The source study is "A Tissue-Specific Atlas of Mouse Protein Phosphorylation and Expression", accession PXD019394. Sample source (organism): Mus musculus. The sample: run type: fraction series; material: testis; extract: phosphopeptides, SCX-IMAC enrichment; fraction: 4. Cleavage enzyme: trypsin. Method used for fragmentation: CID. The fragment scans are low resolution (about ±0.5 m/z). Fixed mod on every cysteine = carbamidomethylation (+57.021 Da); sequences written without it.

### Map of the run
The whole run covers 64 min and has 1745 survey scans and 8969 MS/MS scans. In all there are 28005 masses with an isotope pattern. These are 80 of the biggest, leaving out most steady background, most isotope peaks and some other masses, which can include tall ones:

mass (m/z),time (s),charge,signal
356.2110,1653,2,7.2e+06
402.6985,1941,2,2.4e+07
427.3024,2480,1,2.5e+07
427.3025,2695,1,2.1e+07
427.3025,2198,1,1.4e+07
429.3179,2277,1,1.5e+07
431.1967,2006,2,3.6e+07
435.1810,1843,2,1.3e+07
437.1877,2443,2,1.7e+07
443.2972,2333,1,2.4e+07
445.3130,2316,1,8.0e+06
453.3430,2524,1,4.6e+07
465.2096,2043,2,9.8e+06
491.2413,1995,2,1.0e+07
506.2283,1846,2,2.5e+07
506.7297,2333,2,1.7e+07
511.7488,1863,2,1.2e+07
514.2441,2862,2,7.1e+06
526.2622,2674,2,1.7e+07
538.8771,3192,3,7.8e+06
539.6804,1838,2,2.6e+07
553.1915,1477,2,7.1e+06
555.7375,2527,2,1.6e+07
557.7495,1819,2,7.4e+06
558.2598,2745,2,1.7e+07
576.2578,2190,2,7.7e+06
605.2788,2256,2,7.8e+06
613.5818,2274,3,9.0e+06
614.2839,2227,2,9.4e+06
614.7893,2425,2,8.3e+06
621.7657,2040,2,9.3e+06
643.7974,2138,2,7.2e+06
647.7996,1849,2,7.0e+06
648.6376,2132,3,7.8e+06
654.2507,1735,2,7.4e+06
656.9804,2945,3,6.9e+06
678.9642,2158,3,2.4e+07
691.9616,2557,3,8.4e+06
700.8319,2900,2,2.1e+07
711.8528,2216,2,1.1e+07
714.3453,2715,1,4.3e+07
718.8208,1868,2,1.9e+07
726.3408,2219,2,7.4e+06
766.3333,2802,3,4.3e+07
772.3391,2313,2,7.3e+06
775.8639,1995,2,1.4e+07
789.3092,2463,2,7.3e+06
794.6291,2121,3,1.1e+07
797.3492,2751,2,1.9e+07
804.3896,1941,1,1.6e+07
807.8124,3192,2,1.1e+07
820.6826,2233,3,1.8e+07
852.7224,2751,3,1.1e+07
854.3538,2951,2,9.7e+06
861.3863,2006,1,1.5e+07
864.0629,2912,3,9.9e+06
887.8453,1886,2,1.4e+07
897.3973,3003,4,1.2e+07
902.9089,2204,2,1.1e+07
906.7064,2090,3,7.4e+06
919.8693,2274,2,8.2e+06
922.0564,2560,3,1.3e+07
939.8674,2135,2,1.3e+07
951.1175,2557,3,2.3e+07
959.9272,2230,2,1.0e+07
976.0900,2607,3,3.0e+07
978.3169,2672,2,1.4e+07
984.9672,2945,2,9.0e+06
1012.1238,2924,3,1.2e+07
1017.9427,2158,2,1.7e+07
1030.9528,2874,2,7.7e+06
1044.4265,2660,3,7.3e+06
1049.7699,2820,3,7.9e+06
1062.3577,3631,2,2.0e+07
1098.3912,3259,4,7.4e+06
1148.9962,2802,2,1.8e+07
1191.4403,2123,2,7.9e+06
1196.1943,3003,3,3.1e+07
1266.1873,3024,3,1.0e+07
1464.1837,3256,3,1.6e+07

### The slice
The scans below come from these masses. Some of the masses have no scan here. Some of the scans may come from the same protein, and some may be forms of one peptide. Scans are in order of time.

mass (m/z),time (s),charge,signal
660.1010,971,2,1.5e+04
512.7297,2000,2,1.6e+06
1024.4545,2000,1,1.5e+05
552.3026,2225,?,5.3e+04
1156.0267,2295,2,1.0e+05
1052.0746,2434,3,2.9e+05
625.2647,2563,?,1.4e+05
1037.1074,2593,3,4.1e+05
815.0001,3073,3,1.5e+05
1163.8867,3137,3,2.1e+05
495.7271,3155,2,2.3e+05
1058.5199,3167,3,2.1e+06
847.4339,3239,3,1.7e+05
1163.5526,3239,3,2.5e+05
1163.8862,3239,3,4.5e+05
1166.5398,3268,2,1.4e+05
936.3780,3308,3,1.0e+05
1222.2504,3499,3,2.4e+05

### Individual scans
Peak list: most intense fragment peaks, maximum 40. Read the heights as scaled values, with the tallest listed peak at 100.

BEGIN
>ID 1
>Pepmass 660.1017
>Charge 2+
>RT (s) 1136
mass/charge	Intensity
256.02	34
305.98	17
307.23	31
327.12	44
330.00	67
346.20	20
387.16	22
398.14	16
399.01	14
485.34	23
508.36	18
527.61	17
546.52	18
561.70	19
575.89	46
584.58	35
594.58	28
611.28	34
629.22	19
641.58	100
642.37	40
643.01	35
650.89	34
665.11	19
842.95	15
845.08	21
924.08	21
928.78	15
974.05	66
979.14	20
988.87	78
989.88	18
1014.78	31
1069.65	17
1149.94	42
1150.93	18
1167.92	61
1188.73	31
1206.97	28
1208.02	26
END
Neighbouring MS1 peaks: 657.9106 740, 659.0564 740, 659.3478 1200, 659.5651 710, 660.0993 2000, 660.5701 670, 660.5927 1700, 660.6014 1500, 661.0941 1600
Fragment matches: nothing assigned
Proposed peptide: no confident match

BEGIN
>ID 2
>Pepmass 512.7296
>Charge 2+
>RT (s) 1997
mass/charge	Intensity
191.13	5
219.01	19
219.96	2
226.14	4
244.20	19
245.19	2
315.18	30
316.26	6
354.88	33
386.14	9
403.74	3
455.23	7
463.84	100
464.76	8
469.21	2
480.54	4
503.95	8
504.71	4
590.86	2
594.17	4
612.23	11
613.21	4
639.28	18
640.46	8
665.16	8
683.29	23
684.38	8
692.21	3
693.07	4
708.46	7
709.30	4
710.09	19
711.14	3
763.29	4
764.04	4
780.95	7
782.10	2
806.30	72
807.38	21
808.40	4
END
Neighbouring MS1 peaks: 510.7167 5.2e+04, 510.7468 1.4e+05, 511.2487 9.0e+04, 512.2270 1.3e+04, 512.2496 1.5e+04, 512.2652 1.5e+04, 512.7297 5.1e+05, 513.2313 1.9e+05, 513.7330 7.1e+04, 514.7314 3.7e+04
Fragment matches: 244.20 [y2+] | 315.18 [y3+] | 639.28 [y6+] | 806.30 [y7+] | 403.74 [y7++] | 469.21 [y8++] | 219.01 [b2+] | 386.14 [b3+] | 710.09 [b6+] | 226.14 [y2-H2O+] | 708.46 [y7-H3PO4+] | 354.88 [y7-H3PO4++] | 612.23 [b6-H3PO4+] | 692.21 [b6-H2O+] | 693.07 [b6-NH3+] | 683.29 [b7-H3PO4+] | 763.29 [b7-H2O+] | 191.13 [a2+] | 463.84 [p-H3PO4++] | 503.95 [p-H2O++] | 613.21 [b6-H3PO4+ iso1] | 640.46 [y6+ iso1] | 684.38 [b7-H3PO4+ iso1] | 709.30 [y7-H3PO4+ iso1] | 711.14 [b6+ iso1] | 807.38 [y7+ iso1]
Proposed peptide: SMS(+79.97)PNLAPK
Estimated probability: 99%

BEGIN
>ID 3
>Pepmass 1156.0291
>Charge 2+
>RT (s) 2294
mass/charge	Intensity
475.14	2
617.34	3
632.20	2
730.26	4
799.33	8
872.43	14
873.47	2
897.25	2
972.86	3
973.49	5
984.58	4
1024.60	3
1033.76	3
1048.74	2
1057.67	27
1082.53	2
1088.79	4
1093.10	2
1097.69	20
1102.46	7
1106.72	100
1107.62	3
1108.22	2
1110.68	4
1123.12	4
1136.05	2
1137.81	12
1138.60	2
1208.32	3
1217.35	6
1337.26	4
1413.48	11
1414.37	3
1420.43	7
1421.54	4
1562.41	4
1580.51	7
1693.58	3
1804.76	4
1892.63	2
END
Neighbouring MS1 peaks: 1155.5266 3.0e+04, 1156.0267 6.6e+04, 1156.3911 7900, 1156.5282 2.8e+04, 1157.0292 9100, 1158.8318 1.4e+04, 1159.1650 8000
Fragment matches: 475.14 [y4+] | 872.43 [y8+] | 973.49 [y9+] | 1102.46 [y10+] | 1217.35 [y11+] | 1413.48 [y13+] | 1580.51 [y14+] | 1693.58 [y15+] | 1892.63 [y17+] | 617.34 [b5+] | 730.26 [b6+] | 897.25 [b7+] | 1208.32 [b10+] | 1337.26 [b11+] | 1082.53 [b19++] | 1804.76 [y16-NH3+] | 632.20 [b6-H3PO4+] | 799.33 [b7-H3PO4+] | 1420.43 [b12-H2O+] | 1106.72 [p-H3PO4++] | 873.47 [y8+ iso1] | 1414.37 [y13+ iso1]
Proposed peptide: LHS(+79.97)AQLS(+79.97)PVDETPATQSQLK selected as M+1
Estimated probability: 99%

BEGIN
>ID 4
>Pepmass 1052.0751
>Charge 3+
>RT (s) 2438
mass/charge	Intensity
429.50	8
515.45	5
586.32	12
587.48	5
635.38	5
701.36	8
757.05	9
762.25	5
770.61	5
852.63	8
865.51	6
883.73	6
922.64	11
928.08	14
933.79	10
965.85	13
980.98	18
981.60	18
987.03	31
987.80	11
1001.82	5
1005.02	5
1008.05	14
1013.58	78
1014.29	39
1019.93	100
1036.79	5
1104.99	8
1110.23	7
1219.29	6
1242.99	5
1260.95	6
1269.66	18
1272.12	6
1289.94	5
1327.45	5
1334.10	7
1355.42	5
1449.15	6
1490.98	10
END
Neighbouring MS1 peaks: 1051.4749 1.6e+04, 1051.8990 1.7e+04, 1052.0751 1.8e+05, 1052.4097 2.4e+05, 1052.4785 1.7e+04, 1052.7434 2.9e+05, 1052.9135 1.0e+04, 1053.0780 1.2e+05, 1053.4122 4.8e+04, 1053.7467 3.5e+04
Fragment matches: 515.45 [y4+] | 586.32 [y5+] | 701.36 [y6+] | 429.50 [y8++] | 1355.42 [y12+] | 762.25 [y13++] | 1269.66 [y22++] | 928.08 [y24+++] | 1490.98 [b26++] | 770.61 [y14-H3PO4++] | 1005.02 [y18-H3PO4++] | 1104.99 [y20-H3PO4++] | 852.63 [y23-H3PO4+++] | 587.48 [y5+ iso1]
Proposed peptide: (+42.01)-TDDQDCAAELEKVDS(+79.97)SS(+79.97)EDGVDAKPDR
Estimated probability: 35%
Alternatives: (+42.01)-TDDQDCAAELEKVDS(+79.97)S(+79.97)SEDGVDAKPDR [25%]; (+42.01)-TDDQDCAAELEKVDSS(+79.97)S(+79.97)EDGVDAKPDR [25%]

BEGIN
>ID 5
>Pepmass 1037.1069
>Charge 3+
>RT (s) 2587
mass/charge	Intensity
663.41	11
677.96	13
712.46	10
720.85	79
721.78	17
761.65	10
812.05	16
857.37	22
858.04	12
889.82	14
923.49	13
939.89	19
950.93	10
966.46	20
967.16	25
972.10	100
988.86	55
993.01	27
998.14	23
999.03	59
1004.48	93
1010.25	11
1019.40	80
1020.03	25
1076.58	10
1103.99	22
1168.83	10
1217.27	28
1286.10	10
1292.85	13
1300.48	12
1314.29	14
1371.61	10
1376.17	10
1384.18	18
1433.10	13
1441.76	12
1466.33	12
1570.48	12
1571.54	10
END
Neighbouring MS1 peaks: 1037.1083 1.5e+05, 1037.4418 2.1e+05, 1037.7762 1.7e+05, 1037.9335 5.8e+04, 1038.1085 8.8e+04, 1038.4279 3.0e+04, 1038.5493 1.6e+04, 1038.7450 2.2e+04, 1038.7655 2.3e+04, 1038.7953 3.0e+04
Fragment matches: 720.85 [y14++] | 857.37 [y17++] | 966.46 [y19++] | 1010.25 [y20++] | 1103.99 [y22++] | 1168.83 [y23++] | 1217.27 [y24++] | 812.05 [y24+++] | 1300.48 [y25++] | 1384.18 [y26++] | 1441.76 [y27++] | 999.03 [y28+++] | 1570.48 [b14+] | 761.65 [y7+ or y15-H2O++] | 1004.48 [p-H3PO4+++] | 1571.54 [b14+ iso1]
Proposed peptide: NLDS(+79.97)S(+79.97)PETSSSMSSVPHSSSIANLQTASK
Estimated probability: 80%

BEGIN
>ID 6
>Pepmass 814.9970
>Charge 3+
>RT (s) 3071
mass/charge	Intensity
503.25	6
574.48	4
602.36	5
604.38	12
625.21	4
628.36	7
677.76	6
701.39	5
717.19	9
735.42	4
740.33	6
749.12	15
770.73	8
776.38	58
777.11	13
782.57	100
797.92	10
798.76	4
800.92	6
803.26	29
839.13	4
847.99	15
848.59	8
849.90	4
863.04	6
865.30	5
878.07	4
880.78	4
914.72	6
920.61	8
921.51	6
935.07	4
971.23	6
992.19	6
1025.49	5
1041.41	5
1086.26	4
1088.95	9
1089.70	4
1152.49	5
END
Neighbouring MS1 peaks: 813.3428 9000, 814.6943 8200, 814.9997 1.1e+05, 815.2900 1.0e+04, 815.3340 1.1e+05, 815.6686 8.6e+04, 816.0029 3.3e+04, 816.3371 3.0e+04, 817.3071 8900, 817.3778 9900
Fragment matches: 503.25 [y5+] | 604.38 [y6+] | 625.21 [y11++] | 847.99 [y15++] | 992.19 [b8+] | 797.92 [b13++] | 920.61 [b15++] | 717.19 [y13-H2O++] | 749.12 [b6+ or b13-H3PO4++] | 782.57 [p-H3PO4+++]
Proposed peptide: AHS(+79.97)LLFENSDS(+79.97)FSEDTGTLGR
Estimated probability: 40%
Alternatives: AHS(+79.97)LLFENSDSFS(+79.97)EDTGTLGR [25%]; AHS(+79.97)LLFENS(+79.97)DSFSEDTGTLGR [15%]; AHSLLFENS(+79.97)DS(+79.97)FSEDTGTLGR [5%]

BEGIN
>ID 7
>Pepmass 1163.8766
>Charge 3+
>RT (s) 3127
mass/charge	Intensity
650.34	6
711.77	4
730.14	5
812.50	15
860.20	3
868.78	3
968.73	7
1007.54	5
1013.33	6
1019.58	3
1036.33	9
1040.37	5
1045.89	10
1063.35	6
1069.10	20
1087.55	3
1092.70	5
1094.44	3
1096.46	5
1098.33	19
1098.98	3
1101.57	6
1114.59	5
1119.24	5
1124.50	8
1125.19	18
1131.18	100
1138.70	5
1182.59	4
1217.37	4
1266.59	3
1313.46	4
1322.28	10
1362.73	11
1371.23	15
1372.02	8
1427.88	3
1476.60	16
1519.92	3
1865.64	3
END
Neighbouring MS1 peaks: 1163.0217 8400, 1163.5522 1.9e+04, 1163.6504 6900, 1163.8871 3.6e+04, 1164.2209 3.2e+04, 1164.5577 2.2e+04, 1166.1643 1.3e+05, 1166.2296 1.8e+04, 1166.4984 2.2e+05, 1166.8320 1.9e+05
Fragment matches: 812.50 [y14++] | 968.73 [y17++] | 1182.59 [y21++] | 1476.60 [y26++] | 1045.89 [y28+++] | 1125.19 [b10+] | 1092.70 [y9-NH3+] | 1217.37 [y22-H3PO4++] | 1322.28 [y24-H3PO4++] | 1069.10 [y29-H3PO4+++] | 1114.59 [b11-H3PO4+] | 1371.23 [y24++ or b26-H3PO4++] | 1131.18 [p-H3PO4+++]
Proposed peptide: SVS(+79.97)PSPLPLS(+79.97)SNNIAQISNGQQLMSQPQLHR selected as M+1
Estimated probability: 35%
Alternatives: SVSPS(+79.97)PLPLS(+79.97)SNNIAQISNGQQLMSQPQLHR selected as M+1 [15%]; SVS(+79.97)PSPLPLSS(+79.97)NNIAQISNGQQLMSQPQLHR selected as M+1 [10%]; S(+79.97)VSPSPLPLS(+79.97)SNNIAQISN(+0.98)GQQLMSQPQLHR [5%]

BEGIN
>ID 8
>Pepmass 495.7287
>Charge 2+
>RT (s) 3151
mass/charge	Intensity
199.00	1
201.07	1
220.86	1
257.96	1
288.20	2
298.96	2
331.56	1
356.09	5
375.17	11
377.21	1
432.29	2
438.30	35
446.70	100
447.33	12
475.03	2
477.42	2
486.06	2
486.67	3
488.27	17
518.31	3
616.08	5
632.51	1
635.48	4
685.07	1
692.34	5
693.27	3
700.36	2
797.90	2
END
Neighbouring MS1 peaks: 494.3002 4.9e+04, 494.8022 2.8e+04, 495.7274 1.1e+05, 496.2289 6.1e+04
Fragment matches: 288.20 [y2+] | 375.17 [y3+] | 488.27 [y4+] | 635.48 [y5+] | 692.34 [y6+] | 298.96 [b2+] | 356.09 [b3+] | 616.08 [b5+] | 201.07 [b2-H3PO4+] | 257.96 [b3-H3PO4+] | 518.31 [b5-H3PO4+] | 475.03 [a4+] | 446.70 [p-H3PO4++] | 486.67 [p-H2O++] | 693.27 [y6+ iso1]
Proposed peptide: S(+79.97)MGFLSIR
Estimated probability: 99%

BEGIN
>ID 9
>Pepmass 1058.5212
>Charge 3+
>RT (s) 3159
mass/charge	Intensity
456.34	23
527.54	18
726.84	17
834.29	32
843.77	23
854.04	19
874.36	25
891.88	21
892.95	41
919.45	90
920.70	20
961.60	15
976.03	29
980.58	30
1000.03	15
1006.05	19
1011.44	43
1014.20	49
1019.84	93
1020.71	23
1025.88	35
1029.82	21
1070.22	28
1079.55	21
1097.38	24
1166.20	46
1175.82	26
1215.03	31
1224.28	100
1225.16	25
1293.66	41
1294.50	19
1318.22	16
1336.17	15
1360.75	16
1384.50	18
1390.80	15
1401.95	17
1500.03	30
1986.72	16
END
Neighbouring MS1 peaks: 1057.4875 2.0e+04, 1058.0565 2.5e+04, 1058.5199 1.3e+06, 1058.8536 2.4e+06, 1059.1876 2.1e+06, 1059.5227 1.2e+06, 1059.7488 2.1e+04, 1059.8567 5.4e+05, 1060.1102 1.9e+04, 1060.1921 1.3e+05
Fragment matches: 456.34 [y4+] | 527.54 [y5+] | 919.45 [y9+] | 843.77 [y16++] | 891.88 [y17++] | 1097.38 [y20++] | 1175.82 [y21++] | 1224.28 [y22++] | 1401.95 [y25++] | 980.58 [b9+] | 1500.03 [b28++] | 1000.03 [y19-H3PO4++] | 1336.17 [y24-H2O++] | 1293.66 [b12-H3PO4+] | 1390.80 [b13-H3PO4+] | 1025.88 [p-H3PO4+++] | 1294.50 [b12-H3PO4+ iso1]
Proposed peptide: LSGINEIPRPFS(+79.97)PPVTSNTS(+79.97)PPPTAPLAR
Estimated probability: 70%
Alternatives: LSGINEIPRPFS(+79.97)PPVTSNT(+79.97)SPPPTAPLAR [5%]; LSGINEIPRPFS(+79.97)PPVTS(+79.97)NTSPPPTAPLAR [5%]

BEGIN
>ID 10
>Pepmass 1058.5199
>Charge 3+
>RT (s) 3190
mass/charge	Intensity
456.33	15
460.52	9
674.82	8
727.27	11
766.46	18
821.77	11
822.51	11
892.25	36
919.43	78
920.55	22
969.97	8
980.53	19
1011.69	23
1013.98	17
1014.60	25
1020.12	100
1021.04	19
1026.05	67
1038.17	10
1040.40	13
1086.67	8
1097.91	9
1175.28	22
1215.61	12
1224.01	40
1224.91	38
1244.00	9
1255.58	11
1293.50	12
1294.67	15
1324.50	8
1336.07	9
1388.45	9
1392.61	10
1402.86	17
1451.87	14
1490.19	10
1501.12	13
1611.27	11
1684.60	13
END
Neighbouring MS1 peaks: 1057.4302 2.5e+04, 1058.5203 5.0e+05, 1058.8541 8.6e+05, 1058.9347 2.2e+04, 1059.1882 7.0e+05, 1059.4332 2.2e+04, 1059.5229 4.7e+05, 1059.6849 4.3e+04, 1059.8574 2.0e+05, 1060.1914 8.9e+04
Fragment matches: 456.33 [y4+] | 822.51 [y8+] | 919.43 [y9+] | 460.52 [y9++] | 1086.67 [y10+] | 1388.45 [y13+] | 892.25 [y17++] | 1097.91 [y20++] | 1224.01 [y22++] | 727.27 [b7+] | 980.53 [b9+] | 1684.60 [b15+] | 1324.50 [b24++] | 1336.07 [y24-H2O++] | 1293.50 [b12-H3PO4+] | 1175.28 [y22-H3PO4++ or y21++] | 1026.05 [p-H3PO4+++] | 920.55 [y9+ iso1]
Proposed peptide: LSGINEIPRPFS(+79.97)PPVTSNTS(+79.97)PPPTAPLAR
Estimated probability: 70%
Alternatives: LSGINEIPRPFSPPVTS(+79.97)NTS(+79.97)PPPTAPLAR [5%]

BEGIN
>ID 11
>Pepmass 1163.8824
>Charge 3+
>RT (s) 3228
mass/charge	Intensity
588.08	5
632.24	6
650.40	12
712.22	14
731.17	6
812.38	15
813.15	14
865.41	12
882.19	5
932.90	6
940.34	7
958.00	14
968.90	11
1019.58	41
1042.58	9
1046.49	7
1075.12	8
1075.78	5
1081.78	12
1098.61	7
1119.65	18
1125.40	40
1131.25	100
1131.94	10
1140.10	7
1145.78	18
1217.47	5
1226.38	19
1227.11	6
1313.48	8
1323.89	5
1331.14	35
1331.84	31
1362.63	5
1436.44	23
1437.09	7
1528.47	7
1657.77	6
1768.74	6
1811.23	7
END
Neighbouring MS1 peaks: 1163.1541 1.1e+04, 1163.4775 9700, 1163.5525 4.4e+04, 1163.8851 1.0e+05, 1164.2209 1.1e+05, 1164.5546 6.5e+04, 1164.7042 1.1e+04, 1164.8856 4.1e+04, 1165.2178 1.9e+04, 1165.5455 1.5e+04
Fragment matches: 650.40 [y5+] | 865.41 [y7+] | 712.22 [y12++] | 932.90 [y16++] | 968.90 [y17++] | 1081.78 [y19++] | 1226.38 [y22++] | 1331.14 [y24++] | 1436.44 [y26++] | 958.00 [y26+++] | 1125.40 [b10+] | 1657.77 [b30++] | 632.24 [y5-H2O+] | 940.34 [b9-H3PO4+] | 1131.25 [p-H3PO4+++]
Proposed peptide: SVS(+79.97)PS(+79.97)PLPLSSNNIAQISNGQQLMSQPQLHR selected as M+1
Estimated probability: 40%
Alternatives: S(+79.97)VS(+79.97)PSPLPLSSNNIAQISNGQQLMSQPQLHR selected as M+1 [25%]; S(+79.97)VSPS(+79.97)PLPLSSNNIAQISNGQQLMSQPQLHR selected as M+1 [10%]; S(+79.97)VS(+79.97)PSPLPLSSN(+0.98)NIAQISNGQQLMSQPQLHR [5%]

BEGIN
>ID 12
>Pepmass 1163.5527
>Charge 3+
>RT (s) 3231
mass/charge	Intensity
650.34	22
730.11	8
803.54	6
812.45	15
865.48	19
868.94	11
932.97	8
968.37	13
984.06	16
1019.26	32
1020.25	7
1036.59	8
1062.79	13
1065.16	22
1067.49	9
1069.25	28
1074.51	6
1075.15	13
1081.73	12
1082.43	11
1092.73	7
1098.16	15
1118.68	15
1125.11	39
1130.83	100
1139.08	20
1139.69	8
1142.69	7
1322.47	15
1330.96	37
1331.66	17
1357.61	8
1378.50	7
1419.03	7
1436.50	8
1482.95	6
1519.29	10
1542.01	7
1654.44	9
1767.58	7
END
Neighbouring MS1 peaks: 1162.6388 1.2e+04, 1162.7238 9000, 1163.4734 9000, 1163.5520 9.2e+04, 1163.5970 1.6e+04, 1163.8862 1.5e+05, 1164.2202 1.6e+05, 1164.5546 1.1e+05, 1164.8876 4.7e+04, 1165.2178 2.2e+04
Fragment matches: 650.34 [y5+] | 865.48 [y7+] | 868.94 [y15++] | 932.97 [y16++] | 1082.43 [y19++] | 1139.08 [y20++] | 1330.96 [y24++] | 1436.50 [y26++] | 1125.11 [b10+] | 1062.79 [b20++] | 1092.73 [y9-NH3+] | 1519.29 [y28-H3PO4++] | 730.11 [b7-H3PO4+] | 968.37 [y17++ or b18-H2O++] | 1322.47 [y24-H2O++ or y24-NH3++] | 1130.83 [p-H3PO4+++]
Proposed peptide: SVS(+79.97)PS(+79.97)PLPLSSNNIAQISNGQQLMSQPQLHR
Estimated probability: 60%
Alternatives: S(+79.97)VS(+79.97)PSPLPLSSNNIAQISNGQQLMSQPQLHR [10%]; S(+79.97)VSPS(+79.97)PLPLSSNNIAQISNGQQLMSQPQLHR [10%]

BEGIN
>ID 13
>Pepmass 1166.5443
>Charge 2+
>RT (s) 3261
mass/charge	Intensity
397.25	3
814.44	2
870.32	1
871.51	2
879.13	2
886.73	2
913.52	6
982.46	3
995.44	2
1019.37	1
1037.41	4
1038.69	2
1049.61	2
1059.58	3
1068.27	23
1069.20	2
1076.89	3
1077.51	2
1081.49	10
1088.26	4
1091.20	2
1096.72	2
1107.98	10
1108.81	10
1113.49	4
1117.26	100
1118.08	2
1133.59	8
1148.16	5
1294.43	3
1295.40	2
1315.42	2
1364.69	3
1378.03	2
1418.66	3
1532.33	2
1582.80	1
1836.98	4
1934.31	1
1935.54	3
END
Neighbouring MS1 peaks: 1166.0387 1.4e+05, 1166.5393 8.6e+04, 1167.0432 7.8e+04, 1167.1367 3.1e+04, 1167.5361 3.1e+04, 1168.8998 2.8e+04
Fragment matches: 397.25 [y3+] | 1037.41 [y8+] | 1418.66 [y11+] | 1088.26 [y18++] | 814.44 [b8+] | 913.52 [b9+] | 1294.43 [b12+] | 982.46 [b10-H3PO4+] | 1081.49 [b11-H3PO4+] | 1836.98 [b17-H3PO4+] | 1107.98 [y19-H2O++ or y19-NH3++] | 1117.26 [p-H3PO4++] | 1295.40 [b12+ iso1]
Proposed peptide: VGSVLDSRVS(+79.97)VDS(+79.97)NLFVYSK selected as M+1
Estimated probability: 85%

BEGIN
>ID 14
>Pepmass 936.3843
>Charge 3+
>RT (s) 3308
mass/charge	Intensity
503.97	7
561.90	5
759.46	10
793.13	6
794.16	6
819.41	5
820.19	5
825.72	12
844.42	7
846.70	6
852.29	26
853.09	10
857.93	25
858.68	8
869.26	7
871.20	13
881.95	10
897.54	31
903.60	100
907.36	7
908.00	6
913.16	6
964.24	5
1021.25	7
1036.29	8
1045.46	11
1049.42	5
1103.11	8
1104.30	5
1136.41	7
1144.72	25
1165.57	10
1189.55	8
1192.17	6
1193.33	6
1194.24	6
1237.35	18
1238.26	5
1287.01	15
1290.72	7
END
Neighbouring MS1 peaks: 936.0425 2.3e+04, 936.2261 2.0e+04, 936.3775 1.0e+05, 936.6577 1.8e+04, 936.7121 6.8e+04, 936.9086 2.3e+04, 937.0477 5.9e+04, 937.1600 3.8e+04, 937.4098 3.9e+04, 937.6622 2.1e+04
Fragment matches: 1045.46 [y18++] | 1103.11 [y19++] | 1287.01 [y21++] | 881.95 [y22+++] | 1144.72 [y20-H3PO4++] | 844.42 [b14-H3PO4++] | 852.29 [y15++ or y21-H2O+++] | 903.60 [p-H3PO4+++]
Proposed peptide: YAWT(+79.97)DEEEDANS(+79.97)LTADNLEKFGK selected as M+1
Estimated probability: 60%
Alternatives: YAWT(+79.97)DEEEDANSLT(+79.97)ADNLEKFGK selected as M+1 [10%]; YAWTDEEEDANS(+79.97)LT(+79.97)ADNLEKFGK selected as M+1 [10%]

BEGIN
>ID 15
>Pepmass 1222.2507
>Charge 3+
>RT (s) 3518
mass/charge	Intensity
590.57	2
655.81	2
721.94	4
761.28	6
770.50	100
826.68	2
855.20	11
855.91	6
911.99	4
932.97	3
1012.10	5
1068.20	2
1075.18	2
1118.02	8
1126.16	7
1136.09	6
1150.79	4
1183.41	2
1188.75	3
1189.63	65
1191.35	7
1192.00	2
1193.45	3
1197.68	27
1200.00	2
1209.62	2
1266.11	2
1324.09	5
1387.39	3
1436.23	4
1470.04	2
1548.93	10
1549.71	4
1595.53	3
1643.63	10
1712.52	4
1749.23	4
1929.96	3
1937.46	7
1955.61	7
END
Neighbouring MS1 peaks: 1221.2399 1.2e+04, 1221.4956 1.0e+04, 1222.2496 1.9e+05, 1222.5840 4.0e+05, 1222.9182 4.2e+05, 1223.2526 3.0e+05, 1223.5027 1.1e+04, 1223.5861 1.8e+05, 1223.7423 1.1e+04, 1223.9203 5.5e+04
Fragment matches: 721.94 [y14++] | 770.50 [y15++] | 855.20 [y17++] | 911.99 [y18++] | 1012.10 [y20++] | 1126.16 [y22++] | 1324.09 [y26++] | 1436.23 [y28++] | 1548.93 [y30++] | 1188.75 [y34+++] | 1387.39 [y28-H3PO4++] | 1200.00 [b23-H2O++] | 1189.63 [p-H3PO4+++]
Proposed peptide: TITAT(+79.97)PEGS(+79.97)PEAVDLSLIGLPPPMSQRPGSASATR
Estimated probability: 45%
Alternatives: T(+79.97)ITATPEGS(+79.97)PEAVDLSLIGLPPPMSQRPGSASATR [25%]; TIT(+79.97)ATPEGS(+79.97)PEAVDLSLIGLPPPMSQRPGSASATR [15%]

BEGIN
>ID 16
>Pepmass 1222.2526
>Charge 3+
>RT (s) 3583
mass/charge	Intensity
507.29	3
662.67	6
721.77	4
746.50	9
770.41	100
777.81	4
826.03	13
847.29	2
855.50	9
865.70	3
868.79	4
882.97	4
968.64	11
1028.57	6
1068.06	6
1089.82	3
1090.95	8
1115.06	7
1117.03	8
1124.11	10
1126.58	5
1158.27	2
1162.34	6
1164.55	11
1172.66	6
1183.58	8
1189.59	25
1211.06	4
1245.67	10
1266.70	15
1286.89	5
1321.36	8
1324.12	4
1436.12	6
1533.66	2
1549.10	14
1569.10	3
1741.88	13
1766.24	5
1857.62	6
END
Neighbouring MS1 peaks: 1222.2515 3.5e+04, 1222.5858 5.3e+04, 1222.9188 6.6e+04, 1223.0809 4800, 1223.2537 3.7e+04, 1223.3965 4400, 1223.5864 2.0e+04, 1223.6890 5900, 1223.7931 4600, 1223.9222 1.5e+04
Fragment matches: 746.50 [y8+] | 721.77 [y14++] | 770.41 [y15++] | 855.50 [y17++] | 968.64 [y19++] | 1126.58 [y22++] | 1211.06 [y24++] | 1324.12 [y26++] | 1436.12 [y28++] | 1549.10 [y30++] | 1266.70 [y25-H2O++] | 1189.59 [p-H3PO4+++]
Proposed peptide: TITAT(+79.97)PEGS(+79.97)PEAVDLSLIGLPPPMSQRPGSASATR
Estimated probability: 45%
Alternatives: T(+79.97)ITATPEGS(+79.97)PEAVDLSLIGLPPPMSQRPGSASATR [20%]; TIT(+79.97)ATPEGS(+79.97)PEAVDLSLIGLPPPMSQRPGSASATR [20%]

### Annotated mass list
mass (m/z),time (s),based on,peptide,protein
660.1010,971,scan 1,no label,-
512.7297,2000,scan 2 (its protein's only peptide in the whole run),SMS(+79.97)PNLAPK,Pcf11 (rests on one peptide)
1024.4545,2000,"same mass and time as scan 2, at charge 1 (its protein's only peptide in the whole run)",SMS(+79.97)PNLAPK,Pcf11 (rests on one peptide)
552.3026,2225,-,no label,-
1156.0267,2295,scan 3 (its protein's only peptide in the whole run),LHS(+79.97)AQLS(+79.97)PVDETPATQSQLK selected as M+1,Cenpu (rests on one peptide)
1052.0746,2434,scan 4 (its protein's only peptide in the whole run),(+42.01)-TDDQDCAAELEKVDS(+79.97)SS(+79.97)EDGVDAKPDR (site uncertain),Casp7 (rests on one peptide)
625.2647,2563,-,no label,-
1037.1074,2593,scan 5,NLDS(+79.97)S(+79.97)PETSSSMSSVPHSSSIANLQTASK (uncertain),"Dmxl2, if the peptide is right"
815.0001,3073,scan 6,AHS(+79.97)LLFENSDS(+79.97)FSEDTGTLGR (site uncertain),Phactr4
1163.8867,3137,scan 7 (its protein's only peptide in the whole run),SVS(+79.97)PSPLPLS(+79.97)SNNIAQISNGQQLMSQPQLHR selected as M+1 (only a guess),"Kif23, if the peptide is right (rests on one peptide)"
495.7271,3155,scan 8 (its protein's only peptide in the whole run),S(+79.97)MGFLSIR,Ptpn13 (rests on one peptide)
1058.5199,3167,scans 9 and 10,LSGINEIPRPFS(+79.97)PPVTSNTS(+79.97)PPPTAPLAR (uncertain),"Fcho2, if the peptide is right"
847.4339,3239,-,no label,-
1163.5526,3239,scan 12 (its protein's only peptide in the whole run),SVS(+79.97)PS(+79.97)PLPLSSNNIAQISNGQQLMSQPQLHR (site uncertain),Kif23 (rests on one peptide)
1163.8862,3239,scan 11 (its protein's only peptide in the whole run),SVS(+79.97)PS(+79.97)PLPLSSNNIAQISNGQQLMSQPQLHR selected as M+1 (modification uncertain),Kif23 (rests on one peptide)
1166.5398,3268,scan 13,VGSVLDSRVS(+79.97)VDS(+79.97)NLFVYSK selected as M+1,Dmxl2
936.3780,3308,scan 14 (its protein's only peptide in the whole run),YAWT(+79.97)DEEEDANS(+79.97)LTADNLEKFGK selected as M+1 (site uncertain),Cep131 (rests on one peptide)
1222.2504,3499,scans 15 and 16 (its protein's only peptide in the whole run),TITAT(+79.97)PEGS(+79.97)PEAVDLSLIGLPPPMSQRPGSASATR (site uncertain),Cep131 (rests on one peptide)

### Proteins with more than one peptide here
- Scans 14, 15 and 16: 2 peptides of Centrosomal protein of 131 kDa (Cep131, Q62036). These scans cover residues 6-40 and 470-492 of its 1060 residues.